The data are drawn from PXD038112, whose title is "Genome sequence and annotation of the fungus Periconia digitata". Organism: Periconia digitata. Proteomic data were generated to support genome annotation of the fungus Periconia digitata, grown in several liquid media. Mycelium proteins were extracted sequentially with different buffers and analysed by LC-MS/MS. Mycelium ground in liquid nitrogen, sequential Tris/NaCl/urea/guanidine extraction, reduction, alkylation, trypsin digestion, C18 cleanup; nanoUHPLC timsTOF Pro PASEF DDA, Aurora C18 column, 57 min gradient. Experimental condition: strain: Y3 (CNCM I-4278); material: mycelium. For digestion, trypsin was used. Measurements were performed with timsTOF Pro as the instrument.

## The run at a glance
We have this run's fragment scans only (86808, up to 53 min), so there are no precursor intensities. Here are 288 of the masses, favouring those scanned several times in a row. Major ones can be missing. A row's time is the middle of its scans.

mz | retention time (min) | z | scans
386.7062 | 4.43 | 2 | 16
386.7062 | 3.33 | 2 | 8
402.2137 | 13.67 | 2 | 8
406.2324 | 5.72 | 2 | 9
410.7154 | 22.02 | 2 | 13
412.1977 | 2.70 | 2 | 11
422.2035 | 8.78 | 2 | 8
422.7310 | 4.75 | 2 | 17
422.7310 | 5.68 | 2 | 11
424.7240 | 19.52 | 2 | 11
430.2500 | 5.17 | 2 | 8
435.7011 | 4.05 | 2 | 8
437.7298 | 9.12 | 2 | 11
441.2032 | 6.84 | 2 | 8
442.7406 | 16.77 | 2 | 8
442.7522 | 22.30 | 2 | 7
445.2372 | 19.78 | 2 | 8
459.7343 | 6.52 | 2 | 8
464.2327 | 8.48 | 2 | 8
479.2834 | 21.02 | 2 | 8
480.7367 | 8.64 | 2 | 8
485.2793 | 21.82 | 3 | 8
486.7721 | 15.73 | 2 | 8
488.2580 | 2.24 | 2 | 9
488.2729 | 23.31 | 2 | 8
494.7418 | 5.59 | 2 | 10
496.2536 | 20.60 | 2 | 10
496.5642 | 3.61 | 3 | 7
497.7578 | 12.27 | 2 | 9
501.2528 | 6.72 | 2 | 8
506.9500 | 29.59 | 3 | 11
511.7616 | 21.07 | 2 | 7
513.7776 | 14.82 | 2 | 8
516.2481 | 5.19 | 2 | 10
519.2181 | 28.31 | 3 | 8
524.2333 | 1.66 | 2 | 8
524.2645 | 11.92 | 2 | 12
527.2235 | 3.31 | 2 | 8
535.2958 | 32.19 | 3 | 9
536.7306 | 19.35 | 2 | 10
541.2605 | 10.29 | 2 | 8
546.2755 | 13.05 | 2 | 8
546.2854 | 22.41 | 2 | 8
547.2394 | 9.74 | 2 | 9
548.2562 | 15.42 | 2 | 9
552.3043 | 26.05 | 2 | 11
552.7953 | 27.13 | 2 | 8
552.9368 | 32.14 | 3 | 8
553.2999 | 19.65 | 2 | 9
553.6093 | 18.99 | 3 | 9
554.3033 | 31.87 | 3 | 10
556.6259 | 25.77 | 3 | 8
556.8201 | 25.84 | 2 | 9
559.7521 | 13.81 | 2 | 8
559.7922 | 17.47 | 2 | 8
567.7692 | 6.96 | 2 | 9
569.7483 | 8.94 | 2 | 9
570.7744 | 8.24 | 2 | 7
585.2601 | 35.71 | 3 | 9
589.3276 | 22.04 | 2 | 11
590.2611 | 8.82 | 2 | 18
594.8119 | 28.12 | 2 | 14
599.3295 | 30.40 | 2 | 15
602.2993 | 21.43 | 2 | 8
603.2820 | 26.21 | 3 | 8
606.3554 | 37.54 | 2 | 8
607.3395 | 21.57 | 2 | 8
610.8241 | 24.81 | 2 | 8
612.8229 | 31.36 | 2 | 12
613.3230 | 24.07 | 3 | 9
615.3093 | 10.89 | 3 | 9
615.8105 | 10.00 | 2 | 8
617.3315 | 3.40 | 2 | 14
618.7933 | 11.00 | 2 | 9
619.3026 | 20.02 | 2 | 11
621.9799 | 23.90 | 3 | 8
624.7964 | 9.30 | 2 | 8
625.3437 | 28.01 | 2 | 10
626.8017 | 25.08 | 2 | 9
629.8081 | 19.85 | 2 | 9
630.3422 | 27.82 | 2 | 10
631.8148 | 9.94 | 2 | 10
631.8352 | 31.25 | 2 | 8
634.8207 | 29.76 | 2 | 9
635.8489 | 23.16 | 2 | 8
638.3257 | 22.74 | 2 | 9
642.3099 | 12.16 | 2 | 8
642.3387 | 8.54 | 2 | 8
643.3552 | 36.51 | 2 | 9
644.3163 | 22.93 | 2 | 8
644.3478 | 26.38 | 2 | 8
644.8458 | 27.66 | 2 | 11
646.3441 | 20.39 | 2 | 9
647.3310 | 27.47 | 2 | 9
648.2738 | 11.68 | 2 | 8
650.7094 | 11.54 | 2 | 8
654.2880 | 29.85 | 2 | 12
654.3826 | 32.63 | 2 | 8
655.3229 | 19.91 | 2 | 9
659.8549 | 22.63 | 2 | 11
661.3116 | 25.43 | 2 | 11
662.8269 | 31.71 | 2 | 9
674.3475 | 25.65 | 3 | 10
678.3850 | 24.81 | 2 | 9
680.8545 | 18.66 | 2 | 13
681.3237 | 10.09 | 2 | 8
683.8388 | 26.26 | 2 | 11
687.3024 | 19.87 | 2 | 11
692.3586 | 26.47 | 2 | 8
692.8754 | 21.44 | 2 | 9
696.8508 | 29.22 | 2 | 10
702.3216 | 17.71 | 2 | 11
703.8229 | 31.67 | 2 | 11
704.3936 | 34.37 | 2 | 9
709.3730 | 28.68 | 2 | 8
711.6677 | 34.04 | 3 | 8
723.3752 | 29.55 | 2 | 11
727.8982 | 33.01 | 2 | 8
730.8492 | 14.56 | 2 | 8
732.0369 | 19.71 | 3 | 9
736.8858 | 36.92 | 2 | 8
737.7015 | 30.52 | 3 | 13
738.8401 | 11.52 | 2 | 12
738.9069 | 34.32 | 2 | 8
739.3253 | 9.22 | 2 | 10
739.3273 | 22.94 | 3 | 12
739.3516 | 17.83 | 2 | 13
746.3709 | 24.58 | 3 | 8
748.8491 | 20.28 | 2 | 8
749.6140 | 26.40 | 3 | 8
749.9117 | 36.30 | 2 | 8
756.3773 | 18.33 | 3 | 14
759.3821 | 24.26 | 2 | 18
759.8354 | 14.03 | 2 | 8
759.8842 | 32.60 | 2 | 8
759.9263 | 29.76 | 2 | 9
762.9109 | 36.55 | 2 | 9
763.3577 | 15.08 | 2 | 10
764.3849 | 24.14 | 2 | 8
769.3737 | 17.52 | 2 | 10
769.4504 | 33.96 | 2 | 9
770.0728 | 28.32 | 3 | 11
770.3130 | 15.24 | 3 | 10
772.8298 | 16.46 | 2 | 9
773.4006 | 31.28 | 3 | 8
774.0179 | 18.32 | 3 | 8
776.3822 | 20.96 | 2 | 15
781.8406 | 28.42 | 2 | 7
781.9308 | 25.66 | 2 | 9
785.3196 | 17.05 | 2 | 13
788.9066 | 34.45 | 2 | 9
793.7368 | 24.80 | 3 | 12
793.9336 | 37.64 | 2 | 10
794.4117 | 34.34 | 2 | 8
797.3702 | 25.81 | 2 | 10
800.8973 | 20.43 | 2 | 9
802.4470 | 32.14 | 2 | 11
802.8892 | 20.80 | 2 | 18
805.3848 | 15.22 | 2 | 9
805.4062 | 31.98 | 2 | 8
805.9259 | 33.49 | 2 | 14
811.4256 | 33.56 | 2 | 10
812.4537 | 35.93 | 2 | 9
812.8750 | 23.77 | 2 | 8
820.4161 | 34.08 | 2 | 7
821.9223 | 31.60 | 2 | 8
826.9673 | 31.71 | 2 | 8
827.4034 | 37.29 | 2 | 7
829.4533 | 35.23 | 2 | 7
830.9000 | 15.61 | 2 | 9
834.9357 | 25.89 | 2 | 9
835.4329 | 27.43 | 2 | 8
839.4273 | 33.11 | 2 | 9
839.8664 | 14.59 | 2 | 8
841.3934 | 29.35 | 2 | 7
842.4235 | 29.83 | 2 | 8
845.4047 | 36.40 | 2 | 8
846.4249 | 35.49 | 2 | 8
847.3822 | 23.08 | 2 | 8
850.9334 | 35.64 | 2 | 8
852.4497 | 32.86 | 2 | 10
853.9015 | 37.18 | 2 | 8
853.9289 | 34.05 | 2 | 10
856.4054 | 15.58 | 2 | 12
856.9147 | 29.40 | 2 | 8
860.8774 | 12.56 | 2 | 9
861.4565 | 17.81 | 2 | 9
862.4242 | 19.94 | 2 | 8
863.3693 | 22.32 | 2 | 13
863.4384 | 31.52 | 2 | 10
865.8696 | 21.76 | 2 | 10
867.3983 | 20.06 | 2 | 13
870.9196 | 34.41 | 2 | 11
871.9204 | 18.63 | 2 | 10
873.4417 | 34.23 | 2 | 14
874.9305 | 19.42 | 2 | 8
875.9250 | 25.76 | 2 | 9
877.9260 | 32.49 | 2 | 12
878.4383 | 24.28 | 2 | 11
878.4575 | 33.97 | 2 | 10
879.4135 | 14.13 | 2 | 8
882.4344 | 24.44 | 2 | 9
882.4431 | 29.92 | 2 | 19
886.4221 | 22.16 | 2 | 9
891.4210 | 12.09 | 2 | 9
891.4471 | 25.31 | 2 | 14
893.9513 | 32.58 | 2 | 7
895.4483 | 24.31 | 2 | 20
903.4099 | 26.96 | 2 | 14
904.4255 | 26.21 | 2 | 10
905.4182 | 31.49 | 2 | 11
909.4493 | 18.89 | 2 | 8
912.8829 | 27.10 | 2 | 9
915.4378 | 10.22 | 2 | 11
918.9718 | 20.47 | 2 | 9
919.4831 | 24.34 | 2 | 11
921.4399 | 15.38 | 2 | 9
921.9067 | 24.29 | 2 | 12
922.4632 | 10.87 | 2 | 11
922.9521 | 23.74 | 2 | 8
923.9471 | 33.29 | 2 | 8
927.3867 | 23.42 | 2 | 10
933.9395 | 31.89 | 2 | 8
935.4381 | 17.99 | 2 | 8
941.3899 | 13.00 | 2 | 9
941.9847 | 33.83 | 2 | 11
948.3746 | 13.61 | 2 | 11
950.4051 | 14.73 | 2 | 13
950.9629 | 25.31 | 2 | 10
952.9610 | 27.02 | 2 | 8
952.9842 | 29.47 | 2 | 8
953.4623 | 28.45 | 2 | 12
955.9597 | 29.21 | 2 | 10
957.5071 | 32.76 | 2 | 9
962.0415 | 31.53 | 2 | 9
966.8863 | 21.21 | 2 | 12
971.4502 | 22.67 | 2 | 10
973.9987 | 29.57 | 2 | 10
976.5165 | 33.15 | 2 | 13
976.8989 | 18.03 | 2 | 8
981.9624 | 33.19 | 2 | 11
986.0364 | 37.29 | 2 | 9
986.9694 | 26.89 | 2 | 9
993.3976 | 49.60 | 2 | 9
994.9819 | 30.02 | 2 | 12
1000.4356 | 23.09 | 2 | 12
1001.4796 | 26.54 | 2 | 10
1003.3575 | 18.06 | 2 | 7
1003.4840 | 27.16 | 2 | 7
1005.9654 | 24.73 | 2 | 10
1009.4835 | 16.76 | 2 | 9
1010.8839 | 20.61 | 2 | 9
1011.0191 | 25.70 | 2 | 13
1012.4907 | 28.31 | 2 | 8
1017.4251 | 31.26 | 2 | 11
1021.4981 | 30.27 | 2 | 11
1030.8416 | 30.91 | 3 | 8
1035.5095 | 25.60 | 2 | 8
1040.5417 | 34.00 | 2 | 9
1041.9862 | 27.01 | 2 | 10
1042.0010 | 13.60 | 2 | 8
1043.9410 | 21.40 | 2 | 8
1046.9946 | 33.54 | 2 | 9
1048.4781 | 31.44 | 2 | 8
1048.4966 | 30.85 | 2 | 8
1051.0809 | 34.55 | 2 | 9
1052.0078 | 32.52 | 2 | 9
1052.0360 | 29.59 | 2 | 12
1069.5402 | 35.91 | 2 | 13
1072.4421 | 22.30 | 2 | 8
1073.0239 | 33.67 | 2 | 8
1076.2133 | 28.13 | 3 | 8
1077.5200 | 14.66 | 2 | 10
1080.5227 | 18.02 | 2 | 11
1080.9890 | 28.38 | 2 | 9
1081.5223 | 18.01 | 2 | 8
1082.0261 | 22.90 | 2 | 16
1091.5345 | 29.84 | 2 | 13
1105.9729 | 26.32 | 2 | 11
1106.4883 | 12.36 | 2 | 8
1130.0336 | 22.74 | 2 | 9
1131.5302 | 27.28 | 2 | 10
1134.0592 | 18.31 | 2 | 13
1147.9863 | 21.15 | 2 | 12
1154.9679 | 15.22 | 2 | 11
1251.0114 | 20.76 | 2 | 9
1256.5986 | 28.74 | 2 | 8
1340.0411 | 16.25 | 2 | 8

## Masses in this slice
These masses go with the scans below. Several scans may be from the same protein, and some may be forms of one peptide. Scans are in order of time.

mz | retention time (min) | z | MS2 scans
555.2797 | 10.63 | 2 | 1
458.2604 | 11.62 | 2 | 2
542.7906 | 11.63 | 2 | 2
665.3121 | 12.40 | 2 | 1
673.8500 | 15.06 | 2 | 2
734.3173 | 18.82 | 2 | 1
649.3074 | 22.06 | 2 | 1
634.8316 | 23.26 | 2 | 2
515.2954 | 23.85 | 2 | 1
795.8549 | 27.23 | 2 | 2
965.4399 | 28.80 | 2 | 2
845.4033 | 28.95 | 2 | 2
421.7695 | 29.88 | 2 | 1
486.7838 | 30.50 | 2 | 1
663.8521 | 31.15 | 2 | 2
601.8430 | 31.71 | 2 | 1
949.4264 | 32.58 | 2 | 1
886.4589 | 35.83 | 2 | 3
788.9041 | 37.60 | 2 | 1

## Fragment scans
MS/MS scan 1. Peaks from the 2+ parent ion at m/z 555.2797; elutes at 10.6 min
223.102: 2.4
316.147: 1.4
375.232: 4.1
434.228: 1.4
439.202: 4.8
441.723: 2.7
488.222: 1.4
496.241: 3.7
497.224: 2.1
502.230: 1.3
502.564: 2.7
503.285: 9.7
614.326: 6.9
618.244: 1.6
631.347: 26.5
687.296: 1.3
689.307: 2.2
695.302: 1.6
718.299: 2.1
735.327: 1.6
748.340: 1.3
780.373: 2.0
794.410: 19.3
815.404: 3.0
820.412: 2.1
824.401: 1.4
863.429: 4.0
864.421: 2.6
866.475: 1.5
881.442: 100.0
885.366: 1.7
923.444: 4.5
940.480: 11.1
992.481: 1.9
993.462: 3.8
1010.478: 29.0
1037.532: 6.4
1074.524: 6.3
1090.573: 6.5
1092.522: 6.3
Identified fragments:
y3: 375.232
y4: 503.285
y5: 631.347
y6: 794.410
y7: 881.442
y8: 1010.478
b3: 316.147
b6: 735.327
y5-NH3: 614.326
y7-H2O: 863.429
y7-NH3: 864.421
y8-H2O: 992.481
y8-NH3: 993.462
y8-NH3²⁺: 497.224
b6-NH3: 718.299
Best candidate: VESYQQVTR
ID confidence: 99%
Protein: Glycogen debranching enzyme (PDIGIT_LOCUS14894, A0A9W4UTS3)

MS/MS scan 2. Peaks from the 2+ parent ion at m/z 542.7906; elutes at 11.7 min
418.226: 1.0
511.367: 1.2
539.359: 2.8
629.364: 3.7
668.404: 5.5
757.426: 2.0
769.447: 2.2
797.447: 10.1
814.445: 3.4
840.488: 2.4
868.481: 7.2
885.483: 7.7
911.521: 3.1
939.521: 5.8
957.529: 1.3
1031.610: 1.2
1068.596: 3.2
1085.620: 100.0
Identified fragments:
y7: 629.364
y8: 757.426
y9: 814.445
y10: 885.483
Best candidate: AQAGQGGIGGIR
ID confidence: 90%
Protein: Glycogen debranching enzyme (PDIGIT_LOCUS14894, A0A9W4UTS3)

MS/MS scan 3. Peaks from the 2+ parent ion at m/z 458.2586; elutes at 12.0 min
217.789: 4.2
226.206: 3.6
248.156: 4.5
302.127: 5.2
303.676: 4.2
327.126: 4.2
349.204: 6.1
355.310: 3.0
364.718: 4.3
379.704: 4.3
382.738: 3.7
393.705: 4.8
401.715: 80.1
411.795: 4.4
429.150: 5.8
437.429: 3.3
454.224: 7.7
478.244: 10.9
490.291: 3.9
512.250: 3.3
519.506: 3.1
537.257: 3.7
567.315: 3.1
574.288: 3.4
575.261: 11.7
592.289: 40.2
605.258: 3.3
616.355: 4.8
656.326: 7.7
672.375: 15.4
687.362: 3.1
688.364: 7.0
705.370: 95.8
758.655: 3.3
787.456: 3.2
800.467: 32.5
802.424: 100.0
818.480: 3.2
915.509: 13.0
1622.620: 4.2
Identified fragments:
y2: 248.156
y3: 349.204
y4: 478.244
y5: 592.289
y6: 705.370
y7: 802.424
y7²⁺: 401.715
b5: 567.315
y5-NH3: 575.261
y6-H2O: 687.362
parent: 915.509
int(PLNE): 454.224
Best candidate: LPLNETTK
ID confidence: 99%
Protein: Glycogen debranching enzyme (PDIGIT_LOCUS14894, A0A9W4UTS3)

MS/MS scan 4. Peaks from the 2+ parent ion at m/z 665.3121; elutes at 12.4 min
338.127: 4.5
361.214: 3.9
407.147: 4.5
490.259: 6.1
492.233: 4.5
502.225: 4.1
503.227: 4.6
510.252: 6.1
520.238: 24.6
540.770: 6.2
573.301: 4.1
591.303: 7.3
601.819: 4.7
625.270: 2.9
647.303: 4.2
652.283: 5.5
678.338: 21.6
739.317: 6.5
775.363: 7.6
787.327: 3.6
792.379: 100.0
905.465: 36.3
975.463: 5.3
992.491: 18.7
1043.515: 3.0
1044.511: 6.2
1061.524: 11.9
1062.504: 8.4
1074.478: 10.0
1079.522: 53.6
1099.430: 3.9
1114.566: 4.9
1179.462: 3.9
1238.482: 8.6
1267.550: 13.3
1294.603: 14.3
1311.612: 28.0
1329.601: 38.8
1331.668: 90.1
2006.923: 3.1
Identified fragments:
y3: 361.214
y4: 490.259
y5: 591.303
y6: 678.338
y7: 792.379
y8: 905.465
y9: 992.491
y10: 1079.522
b3: 338.127
b6: 652.283
b7: 739.317
y5-H2O: 573.301
y7-NH3: 775.363
y9-NH3: 975.463
y10-H2O: 1061.524
y10-NH3: 1062.504
b4-H2O: 407.147
b5-H2O: 520.238
Best candidate: SYSSINSTESVR
ID confidence: 99%
Protein: Glycogen debranching enzyme (PDIGIT_LOCUS14894, A0A9W4UTS3)

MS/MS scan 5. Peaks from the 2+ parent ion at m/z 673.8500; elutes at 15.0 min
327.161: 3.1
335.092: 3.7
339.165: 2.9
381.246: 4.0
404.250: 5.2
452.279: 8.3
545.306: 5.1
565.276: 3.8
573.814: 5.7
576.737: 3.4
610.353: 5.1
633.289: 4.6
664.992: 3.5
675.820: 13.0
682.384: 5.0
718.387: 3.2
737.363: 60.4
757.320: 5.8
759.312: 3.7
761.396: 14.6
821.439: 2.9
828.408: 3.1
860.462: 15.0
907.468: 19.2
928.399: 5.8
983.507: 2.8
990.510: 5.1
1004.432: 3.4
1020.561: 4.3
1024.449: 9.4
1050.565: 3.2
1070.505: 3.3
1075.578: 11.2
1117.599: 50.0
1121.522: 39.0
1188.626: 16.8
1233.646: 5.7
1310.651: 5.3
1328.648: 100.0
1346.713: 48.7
Identified fragments:
y6: 737.363
y8: 907.468
y9: 1020.561
y10: 1117.599
y11: 1188.626
b4: 327.161
b7: 610.353
parent: 1346.713
int(PLGI): 381.246
Best candidate: SAAPLGIPQAHER
ID confidence: 55%
Alternative assignments: other, 45%
Protein: glucan endo-1,3-beta-D-glucosidase (PDIGIT_LOCUS13934, A0A9W4URY5), if the peptide is right

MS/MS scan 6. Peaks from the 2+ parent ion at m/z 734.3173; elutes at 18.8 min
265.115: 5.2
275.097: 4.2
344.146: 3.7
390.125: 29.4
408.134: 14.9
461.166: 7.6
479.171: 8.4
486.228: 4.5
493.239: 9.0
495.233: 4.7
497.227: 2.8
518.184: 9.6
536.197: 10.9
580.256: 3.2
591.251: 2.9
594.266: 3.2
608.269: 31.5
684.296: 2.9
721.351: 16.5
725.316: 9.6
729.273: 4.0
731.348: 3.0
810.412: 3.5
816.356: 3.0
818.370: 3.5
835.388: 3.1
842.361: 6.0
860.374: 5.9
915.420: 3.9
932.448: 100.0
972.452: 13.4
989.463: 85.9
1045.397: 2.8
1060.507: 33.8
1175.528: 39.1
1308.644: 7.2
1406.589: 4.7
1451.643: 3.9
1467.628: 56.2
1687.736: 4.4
Identified fragments:
y4: 493.239
y5: 608.269
y6: 721.351
y7: 835.388
y8: 932.448
y9: 989.463
y9²⁺: 495.233
y10: 1060.507
y11: 1175.528
b3: 408.134
b4: 479.171
b5: 536.197
b8: 860.374
y5-NH3: 591.251
y7-NH3: 818.370
y8-NH3: 915.420
y9-NH3: 972.452
y9-H2O²⁺: 486.228
b2-H2O: 275.097
b3-H2O: 390.125
b4-H2O: 461.166
b5-H2O: 518.184
b7-H2O: 729.273
b8-H2O: 842.361
b10-NH3: 1045.397
a2: 265.115
parent-H2O²⁺: 725.316
parent: 1467.628
Best candidate: EYDAGPNIDSQMK
ID confidence: 99%
Protein: Glycogen debranching enzyme (PDIGIT_LOCUS14894, A0A9W4UTS3)

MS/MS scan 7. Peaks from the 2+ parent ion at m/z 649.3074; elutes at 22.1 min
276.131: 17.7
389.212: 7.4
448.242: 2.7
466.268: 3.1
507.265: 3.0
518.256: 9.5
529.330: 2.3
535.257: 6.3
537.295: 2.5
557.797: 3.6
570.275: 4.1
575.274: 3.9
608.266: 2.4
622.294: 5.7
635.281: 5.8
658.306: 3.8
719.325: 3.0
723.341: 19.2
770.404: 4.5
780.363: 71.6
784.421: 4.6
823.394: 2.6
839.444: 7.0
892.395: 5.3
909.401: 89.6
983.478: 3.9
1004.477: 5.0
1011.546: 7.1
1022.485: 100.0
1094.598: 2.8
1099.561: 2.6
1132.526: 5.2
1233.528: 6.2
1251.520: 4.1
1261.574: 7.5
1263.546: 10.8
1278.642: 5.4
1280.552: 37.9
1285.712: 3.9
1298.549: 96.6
Identified fragments:
y4: 535.257
y5: 622.294
y6: 723.341
y7: 780.363
y8: 909.401
y9: 1022.485
b2: 276.131
b3: 389.212
b4: 518.256
b5: 575.274
y9-H2O: 1004.477
y10-H2O: 1132.526
b6-H2O: 658.306
Best candidate: FQIEGTSSIC[+57.0215]R
ID confidence: 99%
Protein: Glycogen debranching enzyme (PDIGIT_LOCUS14894, A0A9W4UTS3)

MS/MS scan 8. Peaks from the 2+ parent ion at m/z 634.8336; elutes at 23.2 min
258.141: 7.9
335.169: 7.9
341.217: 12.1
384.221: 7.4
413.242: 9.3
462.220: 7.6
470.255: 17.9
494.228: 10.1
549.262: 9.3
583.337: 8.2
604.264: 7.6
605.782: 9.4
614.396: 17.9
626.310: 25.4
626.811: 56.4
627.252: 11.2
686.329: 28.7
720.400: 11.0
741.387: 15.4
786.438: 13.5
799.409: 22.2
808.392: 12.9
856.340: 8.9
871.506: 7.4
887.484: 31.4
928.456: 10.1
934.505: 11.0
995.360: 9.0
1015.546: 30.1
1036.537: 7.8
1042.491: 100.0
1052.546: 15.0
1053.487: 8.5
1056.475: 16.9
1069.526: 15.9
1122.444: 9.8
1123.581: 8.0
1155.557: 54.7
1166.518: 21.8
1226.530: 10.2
Identified fragments:
y3: 335.169
y5: 549.262
y6: 686.329
y7: 799.409
y8: 928.456
y9: 1042.491
y10: 1155.557
b3: 341.217
b4: 470.255
b5: 583.337
b6: 720.400
b8: 934.505
parent-NH3²⁺: 626.310
Best candidate: ILNEIHVDMGK
ID confidence: 99%
Protein: Glycogen debranching enzyme (PDIGIT_LOCUS14894, A0A9W4UTS3)

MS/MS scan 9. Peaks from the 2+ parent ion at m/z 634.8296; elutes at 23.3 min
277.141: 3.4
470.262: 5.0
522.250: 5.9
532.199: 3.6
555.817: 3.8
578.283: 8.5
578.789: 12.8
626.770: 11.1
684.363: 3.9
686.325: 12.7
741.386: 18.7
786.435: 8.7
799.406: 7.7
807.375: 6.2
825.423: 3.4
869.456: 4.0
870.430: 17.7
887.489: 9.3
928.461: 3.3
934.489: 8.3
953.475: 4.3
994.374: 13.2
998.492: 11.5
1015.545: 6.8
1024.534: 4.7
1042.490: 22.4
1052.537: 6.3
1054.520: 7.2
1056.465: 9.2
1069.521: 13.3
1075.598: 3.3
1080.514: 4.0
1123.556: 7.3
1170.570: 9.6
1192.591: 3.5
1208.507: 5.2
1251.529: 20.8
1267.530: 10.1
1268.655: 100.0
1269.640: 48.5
Same precursor as scan 8 and at about the same time. The peaks in common include scan 8's b4, b8, y6, y7, y8 and y9.
Identified fragments:
y6: 686.325
y7: 799.406
y8: 928.461
y9: 1042.490
y10²⁺: 578.283
b4: 470.262
b8: 934.489
parent: 1268.655
Best candidate: ILNEIHVDMGK
ID confidence: 90%
Protein: Glycogen debranching enzyme (PDIGIT_LOCUS14894, A0A9W4UTS3)

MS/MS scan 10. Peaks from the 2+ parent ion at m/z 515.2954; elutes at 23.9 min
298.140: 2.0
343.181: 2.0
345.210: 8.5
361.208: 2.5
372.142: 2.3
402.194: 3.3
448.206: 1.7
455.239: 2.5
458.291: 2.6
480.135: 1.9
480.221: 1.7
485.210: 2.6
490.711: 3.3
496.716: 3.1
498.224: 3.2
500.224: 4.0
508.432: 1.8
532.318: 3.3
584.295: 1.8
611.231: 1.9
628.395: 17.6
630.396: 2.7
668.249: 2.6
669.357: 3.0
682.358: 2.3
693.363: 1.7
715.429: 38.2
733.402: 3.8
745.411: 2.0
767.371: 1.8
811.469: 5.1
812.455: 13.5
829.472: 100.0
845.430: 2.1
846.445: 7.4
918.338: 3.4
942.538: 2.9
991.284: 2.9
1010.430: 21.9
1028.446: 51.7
Identified fragments:
y3: 345.210
y4: 458.291
y6: 628.395
y7: 715.429
y8: 829.472
b4: 402.194
y8-H2O: 811.469
b3-NH3: 298.140
Best candidate: SLNSLGLPTK
ID confidence: 99%
Protein: Glycogen debranching enzyme (PDIGIT_LOCUS14894, A0A9W4UTS3)

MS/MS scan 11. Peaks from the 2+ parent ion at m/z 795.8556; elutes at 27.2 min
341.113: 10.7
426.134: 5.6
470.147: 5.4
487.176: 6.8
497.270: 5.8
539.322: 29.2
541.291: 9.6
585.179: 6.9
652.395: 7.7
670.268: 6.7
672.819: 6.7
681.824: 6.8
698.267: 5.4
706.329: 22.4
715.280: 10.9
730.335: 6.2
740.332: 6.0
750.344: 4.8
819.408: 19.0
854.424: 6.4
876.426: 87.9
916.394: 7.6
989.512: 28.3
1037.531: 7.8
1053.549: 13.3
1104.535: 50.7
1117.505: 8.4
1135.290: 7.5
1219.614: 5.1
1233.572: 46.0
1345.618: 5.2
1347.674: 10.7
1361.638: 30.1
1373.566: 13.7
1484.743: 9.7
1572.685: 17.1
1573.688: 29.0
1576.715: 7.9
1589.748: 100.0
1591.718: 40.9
Identified fragments:
y6: 706.329
y7: 819.408
y8: 876.426
y9: 989.512
y10: 1104.535
y11: 1233.572
y12: 1361.638
b4: 487.176
b6: 715.280
b4-NH3: 470.147
b5-NH3: 585.179
b6-NH3: 698.267
Best candidate: DNQEDLGLDSDEIK
ID confidence: 99%
Protein: glucan endo-1,3-beta-D-glucosidase (PDIGIT_LOCUS13934, A0A9W4URY5)

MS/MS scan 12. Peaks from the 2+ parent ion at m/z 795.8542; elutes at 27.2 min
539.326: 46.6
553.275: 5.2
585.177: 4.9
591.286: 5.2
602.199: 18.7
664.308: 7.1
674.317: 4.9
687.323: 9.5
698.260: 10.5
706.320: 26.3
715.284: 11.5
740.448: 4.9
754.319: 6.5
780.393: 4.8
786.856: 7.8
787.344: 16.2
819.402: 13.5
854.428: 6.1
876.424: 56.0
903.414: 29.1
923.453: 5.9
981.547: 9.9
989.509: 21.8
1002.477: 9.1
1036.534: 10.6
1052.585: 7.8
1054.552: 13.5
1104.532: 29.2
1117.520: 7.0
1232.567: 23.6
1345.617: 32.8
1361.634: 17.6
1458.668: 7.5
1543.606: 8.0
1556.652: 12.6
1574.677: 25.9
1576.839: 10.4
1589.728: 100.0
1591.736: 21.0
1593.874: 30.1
Same precursor as scan 11 and at about the same time. Recurring here: that scan's b6, y6, y7, y8, y9, y10 and y12.
Identified fragments:
y6: 706.320
y7: 819.402
y8: 876.424
y9: 989.509
y10: 1104.532
y12: 1361.634
b5: 602.199
b6: 715.284
b5-NH3: 585.177
b6-NH3: 698.260
parent-H2O²⁺: 786.856
parent-NH3²⁺: 787.344
Best candidate: DNQEDLGLDSDEIK
ID confidence: 90%
Protein: glucan endo-1,3-beta-D-glucosidase (PDIGIT_LOCUS13934, A0A9W4URY5)

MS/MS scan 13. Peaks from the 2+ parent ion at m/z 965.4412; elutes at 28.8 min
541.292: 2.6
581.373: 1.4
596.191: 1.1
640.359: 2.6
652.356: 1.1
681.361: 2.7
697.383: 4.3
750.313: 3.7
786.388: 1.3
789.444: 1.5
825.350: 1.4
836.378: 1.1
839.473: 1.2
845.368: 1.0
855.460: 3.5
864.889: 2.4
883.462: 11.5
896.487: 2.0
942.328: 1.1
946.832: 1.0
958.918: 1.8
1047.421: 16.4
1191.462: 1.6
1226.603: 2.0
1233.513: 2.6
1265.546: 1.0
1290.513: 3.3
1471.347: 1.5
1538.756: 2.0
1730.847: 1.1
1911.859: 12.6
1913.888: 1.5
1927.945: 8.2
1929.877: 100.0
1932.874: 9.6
Identified fragments:
y11: 1047.421
y12: 1233.513
y13: 1290.513
b5: 541.292
b6: 640.359
b7: 697.383
b8: 883.462
y17-NH3²⁺: 836.378
parent: 1929.877
Best candidate: QIVAEVGWPTGGGNGC[+57.0215]GDR
ID confidence: 60%
Alternative assignments: other, 40%
Protein: glucan endo-1,3-beta-D-glucosidase (PDIGIT_LOCUS13934, A0A9W4URY5), if the peptide is right

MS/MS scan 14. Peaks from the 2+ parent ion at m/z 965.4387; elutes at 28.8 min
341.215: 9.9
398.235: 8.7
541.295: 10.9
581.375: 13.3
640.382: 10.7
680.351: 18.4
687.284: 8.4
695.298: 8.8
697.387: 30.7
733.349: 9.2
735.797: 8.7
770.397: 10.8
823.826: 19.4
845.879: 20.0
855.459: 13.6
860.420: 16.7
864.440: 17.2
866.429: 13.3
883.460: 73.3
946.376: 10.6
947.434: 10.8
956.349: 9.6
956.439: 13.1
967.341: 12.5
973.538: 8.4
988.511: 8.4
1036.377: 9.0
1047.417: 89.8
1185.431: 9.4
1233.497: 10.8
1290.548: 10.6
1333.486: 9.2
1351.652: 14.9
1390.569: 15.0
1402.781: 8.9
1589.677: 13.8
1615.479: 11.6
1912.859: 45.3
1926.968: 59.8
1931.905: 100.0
Identified fragments:
y11: 1047.417
y12: 1233.497
y13: 1290.548
y14²⁺: 695.298
y16: 1589.677
b3: 341.215
b5: 541.295
b7: 697.387
b8: 883.460
b7-NH3: 680.351
b8-NH3: 866.429
parent-H2O²⁺: 956.439
Best candidate: QIVAEVGWPTGGGNGC[+57.0215]GDR
ID confidence: 90%
Protein: glucan endo-1,3-beta-D-glucosidase (PDIGIT_LOCUS13934, A0A9W4URY5)

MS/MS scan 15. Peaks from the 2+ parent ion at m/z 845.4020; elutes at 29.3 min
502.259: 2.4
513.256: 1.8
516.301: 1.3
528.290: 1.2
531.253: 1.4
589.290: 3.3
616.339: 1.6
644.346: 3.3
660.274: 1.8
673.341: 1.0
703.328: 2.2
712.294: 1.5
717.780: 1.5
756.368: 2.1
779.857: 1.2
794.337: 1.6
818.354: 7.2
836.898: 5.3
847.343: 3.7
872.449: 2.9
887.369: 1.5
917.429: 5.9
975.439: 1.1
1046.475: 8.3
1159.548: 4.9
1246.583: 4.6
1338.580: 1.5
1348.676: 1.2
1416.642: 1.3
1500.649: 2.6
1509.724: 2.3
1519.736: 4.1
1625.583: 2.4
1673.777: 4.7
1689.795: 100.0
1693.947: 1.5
Identified fragments:
y4: 502.259
y5: 589.290
y6: 703.328
y7: 818.354
y8: 917.429
y9: 1046.475
y10: 1159.548
y11: 1246.583
b5: 531.253
b6: 644.346
b8: 872.449
y14-H2O²⁺: 779.857
a6: 616.339
parent-NH3²⁺: 836.898
parent: 1689.795
Best candidate: IGSWSLEVDNSPETR
ID confidence: 99%
Protein: Glycogen debranching enzyme (PDIGIT_LOCUS14894, A0A9W4UTS3)

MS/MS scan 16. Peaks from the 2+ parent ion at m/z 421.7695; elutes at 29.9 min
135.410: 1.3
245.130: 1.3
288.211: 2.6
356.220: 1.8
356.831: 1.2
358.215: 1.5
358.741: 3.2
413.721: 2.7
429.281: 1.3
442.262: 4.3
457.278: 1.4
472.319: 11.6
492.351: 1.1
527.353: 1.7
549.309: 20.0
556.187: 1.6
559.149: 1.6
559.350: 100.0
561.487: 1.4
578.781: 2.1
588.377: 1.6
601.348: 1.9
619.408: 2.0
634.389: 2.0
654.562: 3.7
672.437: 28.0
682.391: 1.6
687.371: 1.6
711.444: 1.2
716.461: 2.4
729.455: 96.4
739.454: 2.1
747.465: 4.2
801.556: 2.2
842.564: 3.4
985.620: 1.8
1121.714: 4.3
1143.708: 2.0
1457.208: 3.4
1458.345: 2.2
Identified fragments:
y4: 472.319
y5: 559.350
y6: 672.437
y7: 729.455
b5: 442.262
y7-H2O: 711.444
Best candidate: LGISALIR
ID confidence: 99%
Protein: Glycogen debranching enzyme (PDIGIT_LOCUS14894, A0A9W4UTS3)

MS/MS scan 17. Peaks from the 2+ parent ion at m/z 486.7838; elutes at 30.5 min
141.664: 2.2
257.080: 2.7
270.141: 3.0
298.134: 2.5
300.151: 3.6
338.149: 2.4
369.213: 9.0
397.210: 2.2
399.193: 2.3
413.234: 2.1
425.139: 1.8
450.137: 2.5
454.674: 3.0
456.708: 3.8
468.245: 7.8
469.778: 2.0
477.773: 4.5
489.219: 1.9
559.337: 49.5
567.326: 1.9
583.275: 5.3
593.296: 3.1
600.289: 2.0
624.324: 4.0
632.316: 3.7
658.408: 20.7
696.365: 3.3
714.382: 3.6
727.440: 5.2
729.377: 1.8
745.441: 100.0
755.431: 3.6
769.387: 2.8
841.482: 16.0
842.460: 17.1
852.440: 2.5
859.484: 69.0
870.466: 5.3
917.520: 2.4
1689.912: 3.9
Identified fragments:
y5: 559.337
y6: 658.408
y7: 745.441
y8: 859.484
b6: 600.289
y7-H2O: 727.440
y8-H2O: 841.482
y8-NH3: 842.460
b3-NH3: 298.134
b4-NH3: 397.210
b5-NH3: 468.245
b6-NH3: 583.275
b7-NH3: 696.365
parent-H2O²⁺: 477.773
int(ADL): 300.151
int(ADLL): 413.234
Best candidate: LNSVADLLK
ID confidence: 99%
Protein: Glycogen debranching enzyme (PDIGIT_LOCUS14894, A0A9W4UTS3)

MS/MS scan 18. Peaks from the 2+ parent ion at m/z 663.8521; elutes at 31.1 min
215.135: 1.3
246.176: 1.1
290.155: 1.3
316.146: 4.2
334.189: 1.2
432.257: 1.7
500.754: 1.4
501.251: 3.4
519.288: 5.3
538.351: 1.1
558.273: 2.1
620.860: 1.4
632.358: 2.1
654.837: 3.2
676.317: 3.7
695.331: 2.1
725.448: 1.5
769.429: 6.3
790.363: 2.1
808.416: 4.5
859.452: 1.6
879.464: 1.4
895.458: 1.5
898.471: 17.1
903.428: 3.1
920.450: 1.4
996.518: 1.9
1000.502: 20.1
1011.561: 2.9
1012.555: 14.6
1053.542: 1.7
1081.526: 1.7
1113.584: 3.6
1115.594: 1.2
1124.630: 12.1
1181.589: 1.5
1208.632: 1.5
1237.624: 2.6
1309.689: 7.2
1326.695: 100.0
Identified fragments:
y2: 246.176
y3: 432.257
y4: 519.288
y6: 769.429
y7: 898.471
y8: 1011.561
y9: 1124.630
b3: 316.146
b5: 558.273
b6: 695.331
b7: 808.416
b9: 1081.526
parent: 1326.695
Best candidate: SDLLEHISWVK
ID confidence: 99%
Protein: glucan endo-1,3-beta-D-glucosidase (PDIGIT_LOCUS13934, A0A9W4URY5)
Apparently also in the isolation window: TLIPINVDATDR (2+), giving y6 676.317, y7 790.363, y9 1000.502, y10 1113.584

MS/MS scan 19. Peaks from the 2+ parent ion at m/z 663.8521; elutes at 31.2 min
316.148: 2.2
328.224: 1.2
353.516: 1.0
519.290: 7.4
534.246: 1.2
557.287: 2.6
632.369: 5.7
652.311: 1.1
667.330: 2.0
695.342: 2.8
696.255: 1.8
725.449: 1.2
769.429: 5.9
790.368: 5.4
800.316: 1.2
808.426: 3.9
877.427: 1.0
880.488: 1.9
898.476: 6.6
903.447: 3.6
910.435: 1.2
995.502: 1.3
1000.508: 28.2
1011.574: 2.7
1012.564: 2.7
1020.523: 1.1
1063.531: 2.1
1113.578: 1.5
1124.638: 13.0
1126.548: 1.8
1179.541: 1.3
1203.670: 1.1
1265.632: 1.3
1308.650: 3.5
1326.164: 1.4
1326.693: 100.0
Same precursor as scan 18 and at about the same time. Shared peaks include scan 18's b3, b6, b7, y4, y6, y7, y8 and y9.
Identified fragments:
y4: 519.290
y5: 632.369
y6: 769.429
y7: 898.476
y8: 1011.574
y9: 1124.638
b3: 316.148
b6: 695.342
b7: 808.426
b8-H2O: 877.427
b9-H2O: 1063.531
parent: 1326.693
Best candidate: SDLLEHISWVK
ID confidence: 99%
Protein: glucan endo-1,3-beta-D-glucosidase (PDIGIT_LOCUS13934, A0A9W4URY5)
Apparently also in the isolation window: TLIPINVDATDR (2+), giving b3 328.224, y7 790.368, y8 903.447, y10 1113.578

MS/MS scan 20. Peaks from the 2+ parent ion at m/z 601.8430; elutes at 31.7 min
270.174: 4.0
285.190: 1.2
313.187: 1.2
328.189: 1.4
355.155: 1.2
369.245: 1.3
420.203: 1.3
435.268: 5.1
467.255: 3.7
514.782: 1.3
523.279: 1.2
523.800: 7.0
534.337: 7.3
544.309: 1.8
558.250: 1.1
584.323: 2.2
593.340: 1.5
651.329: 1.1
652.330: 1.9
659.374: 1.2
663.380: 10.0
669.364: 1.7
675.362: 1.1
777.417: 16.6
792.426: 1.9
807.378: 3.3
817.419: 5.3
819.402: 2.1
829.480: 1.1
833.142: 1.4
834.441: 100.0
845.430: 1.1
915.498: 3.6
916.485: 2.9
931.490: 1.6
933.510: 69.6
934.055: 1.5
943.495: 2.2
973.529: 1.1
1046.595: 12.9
Identified fragments:
y3: 435.268
y4: 534.337
y5: 663.380
y6: 777.417
y7: 834.441
y8: 933.510
y8²⁺: 467.255
y9: 1046.595
y9²⁺: 523.800
b4: 369.245
y7-NH3: 817.419
y8-H2O: 915.498
y8-NH3: 916.485
b6-NH3: 523.279
b7-NH3: 652.330
parent-NH3²⁺: 593.340
Best candidate: GVIVGNEVLFR
ID confidence: 99%
Protein: glucan endo-1,3-beta-D-glucosidase (PDIGIT_LOCUS13934, A0A9W4URY5)

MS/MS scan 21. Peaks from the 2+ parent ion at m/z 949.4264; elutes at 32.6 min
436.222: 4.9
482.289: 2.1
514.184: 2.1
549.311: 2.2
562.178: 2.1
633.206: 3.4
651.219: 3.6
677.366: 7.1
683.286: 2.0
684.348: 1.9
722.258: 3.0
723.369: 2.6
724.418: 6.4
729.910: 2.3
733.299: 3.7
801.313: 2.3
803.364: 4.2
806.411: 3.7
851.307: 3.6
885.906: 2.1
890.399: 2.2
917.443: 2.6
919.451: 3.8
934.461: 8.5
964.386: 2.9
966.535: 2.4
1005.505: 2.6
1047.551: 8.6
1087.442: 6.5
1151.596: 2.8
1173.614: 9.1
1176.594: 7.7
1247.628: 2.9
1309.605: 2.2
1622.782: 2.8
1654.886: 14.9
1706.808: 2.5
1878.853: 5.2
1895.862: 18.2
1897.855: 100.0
Identified fragments:
y3: 436.222
y4: 549.311
y5: 677.366
y6: 806.411
y7: 934.461
y8: 1047.551
y9: 1176.594
y10: 1247.628
y14²⁺: 803.364
b6: 651.219
b7: 722.258
b8: 851.307
b9: 964.386
y7-NH3: 917.443
b5-H2O: 562.178
b6-H2O: 633.206
parent: 1897.855
Best candidate: EYDGDAAEIQEQLFNR
ID confidence: 99%
Protein: Glycogen debranching enzyme (PDIGIT_LOCUS14894, A0A9W4UTS3)

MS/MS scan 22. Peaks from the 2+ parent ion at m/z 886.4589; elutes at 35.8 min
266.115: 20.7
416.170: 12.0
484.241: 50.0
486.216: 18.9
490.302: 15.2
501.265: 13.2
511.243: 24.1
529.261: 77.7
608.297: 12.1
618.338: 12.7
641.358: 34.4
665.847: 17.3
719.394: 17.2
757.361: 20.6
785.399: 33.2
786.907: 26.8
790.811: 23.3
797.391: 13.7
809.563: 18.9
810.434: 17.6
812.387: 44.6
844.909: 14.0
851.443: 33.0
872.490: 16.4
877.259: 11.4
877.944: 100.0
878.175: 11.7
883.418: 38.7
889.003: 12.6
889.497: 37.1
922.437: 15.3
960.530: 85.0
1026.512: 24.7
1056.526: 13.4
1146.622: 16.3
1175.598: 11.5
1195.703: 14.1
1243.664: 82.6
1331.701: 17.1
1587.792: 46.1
Identified fragments:
y5: 618.338
y6: 719.394
y8: 889.497
y9: 960.530
y10: 1146.622
y11: 1243.664
y12²⁺: 665.847
y14: 1587.792
b5: 529.261
b7: 812.387
b8: 883.418
y14-H2O²⁺: 785.399
b5-H2O: 511.243
b6-H2O: 608.297
b9-H2O: 922.437
a5: 501.265
parent-NH3²⁺: 877.944
Best candidate: AIQESPWAGLTELTQK
ID confidence: 99%
Protein: Glycogen debranching enzyme (PDIGIT_LOCUS14894, A0A9W4UTS3)

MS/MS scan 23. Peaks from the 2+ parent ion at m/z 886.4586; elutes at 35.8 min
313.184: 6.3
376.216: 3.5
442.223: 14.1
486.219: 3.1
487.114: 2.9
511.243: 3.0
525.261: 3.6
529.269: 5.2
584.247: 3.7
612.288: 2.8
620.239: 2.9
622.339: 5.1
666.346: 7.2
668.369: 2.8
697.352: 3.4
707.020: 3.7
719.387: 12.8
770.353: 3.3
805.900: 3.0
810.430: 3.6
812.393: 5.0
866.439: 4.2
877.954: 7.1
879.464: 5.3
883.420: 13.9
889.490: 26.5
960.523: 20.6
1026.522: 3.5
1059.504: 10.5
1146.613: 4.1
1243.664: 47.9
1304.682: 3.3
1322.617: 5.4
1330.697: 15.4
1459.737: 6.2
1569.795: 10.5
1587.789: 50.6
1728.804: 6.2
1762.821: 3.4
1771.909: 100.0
Same precursor as scan 22 and at about the same time. Shared peaks include scan 22's b7, b8, y6, y8, y9, y10, y11 and y14.
Identified fragments:
y3: 376.216
y6: 719.387
y8: 889.490
y9: 960.523
y10: 1146.613
y11: 1243.664
y11²⁺: 622.339
y12: 1330.697
y13: 1459.737
y14: 1587.789
b3: 313.184
b4: 442.223
b5: 529.269
b7: 812.393
b8: 883.420
y14-H2O: 1569.795
b5-H2O: 511.243
parent-NH3²⁺: 877.954
parent: 1771.909
Best candidate: AIQESPWAGLTELTQK
ID confidence: 99%
Protein: Glycogen debranching enzyme (PDIGIT_LOCUS14894, A0A9W4UTS3)

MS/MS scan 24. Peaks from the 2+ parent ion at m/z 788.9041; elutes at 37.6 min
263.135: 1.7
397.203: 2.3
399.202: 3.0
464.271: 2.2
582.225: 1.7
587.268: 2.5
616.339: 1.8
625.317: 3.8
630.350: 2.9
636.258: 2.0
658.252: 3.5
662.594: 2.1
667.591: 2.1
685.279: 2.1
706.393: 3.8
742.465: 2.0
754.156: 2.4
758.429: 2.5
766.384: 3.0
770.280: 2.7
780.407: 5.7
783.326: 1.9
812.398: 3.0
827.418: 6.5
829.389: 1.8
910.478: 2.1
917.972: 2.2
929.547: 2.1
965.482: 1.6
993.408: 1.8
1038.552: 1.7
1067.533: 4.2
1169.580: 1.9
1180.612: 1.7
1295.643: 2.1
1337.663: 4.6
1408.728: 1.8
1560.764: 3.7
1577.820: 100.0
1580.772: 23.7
Identified fragments:
y9: 1067.533
y10: 1180.612
y11: 1295.643
y12: 1408.728
b4: 397.203
b6: 625.317
b9: 910.478
Best candidate: PALDLDTALLEYSR
ID confidence: 90%
Protein: Glycogen debranching enzyme (PDIGIT_LOCUS14894, A0A9W4UTS3)

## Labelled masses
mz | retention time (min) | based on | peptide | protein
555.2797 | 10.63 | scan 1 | VESYQQVTR | Glycogen debranching enzyme (A0A9W4UTS3)
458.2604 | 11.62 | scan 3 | LPLNETTK | Glycogen debranching enzyme (A0A9W4UTS3)
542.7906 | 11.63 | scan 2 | AQAGQGGIGGIR | Glycogen debranching enzyme (A0A9W4UTS3)
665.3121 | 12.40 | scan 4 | SYSSINSTESVR | Glycogen debranching enzyme (A0A9W4UTS3)
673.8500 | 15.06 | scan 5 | SAAPLGIPQAHER (uncertain) | glucan endo-1,3-beta-D-glucosidase (A0A9W4URY5), if the peptide is right
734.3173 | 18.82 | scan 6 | EYDAGPNIDSQMK | Glycogen debranching enzyme (A0A9W4UTS3)
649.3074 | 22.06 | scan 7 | FQIEGTSSIC[+57.0215]R | Glycogen debranching enzyme (A0A9W4UTS3)
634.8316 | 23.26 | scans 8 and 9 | ILNEIHVDMGK | Glycogen debranching enzyme (A0A9W4UTS3)
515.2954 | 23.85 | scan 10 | SLNSLGLPTK | Glycogen debranching enzyme (A0A9W4UTS3)
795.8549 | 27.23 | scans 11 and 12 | DNQEDLGLDSDEIK | glucan endo-1,3-beta-D-glucosidase (A0A9W4URY5)
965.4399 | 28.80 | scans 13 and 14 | QIVAEVGWPTGGGNGC[+57.0215]GDR | glucan endo-1,3-beta-D-glucosidase (A0A9W4URY5)
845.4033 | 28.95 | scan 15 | IGSWSLEVDNSPETR | Glycogen debranching enzyme (A0A9W4UTS3)
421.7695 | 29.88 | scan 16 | LGISALIR | Glycogen debranching enzyme (A0A9W4UTS3)
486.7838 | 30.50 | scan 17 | LNSVADLLK | Glycogen debranching enzyme (A0A9W4UTS3)
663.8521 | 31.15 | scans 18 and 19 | SDLLEHISWVK | glucan endo-1,3-beta-D-glucosidase (A0A9W4URY5)
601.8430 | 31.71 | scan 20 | GVIVGNEVLFR | glucan endo-1,3-beta-D-glucosidase (A0A9W4URY5)
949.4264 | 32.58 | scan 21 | EYDGDAAEIQEQLFNR | Glycogen debranching enzyme (A0A9W4UTS3)
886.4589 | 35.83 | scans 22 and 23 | AIQESPWAGLTELTQK | Glycogen debranching enzyme (A0A9W4UTS3)
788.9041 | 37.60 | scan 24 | PALDLDTALLEYSR | Glycogen debranching enzyme (A0A9W4UTS3)

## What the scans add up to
- Scans 1, 2, 3, 4, 6, 7, 8, 9, 10, 15, 16, 17, 21, 22, 23 and 24: 14 peptides of Glycogen debranching enzyme (PDIGIT_LOCUS14894, A0A9W4UTS3). These scans cover residues 41-51, 260-292, 427-442, 472-479, 603-610, 727-750, 752-762, 821-835, 1224-1236, 1482-1490 and 1498-1513 of its 1551 residues.
- Scans 11, 12, 14, 18, 19 and 20: 4 peptides of glucan endo-1,3-beta-D-glucosidase (PDIGIT_LOCUS13934, A0A9W4URY5). These scans cover residues 355-368, 485-495, 501-511 and 583-601 of its 683 residues. Scans 5 and 13 may belong here too.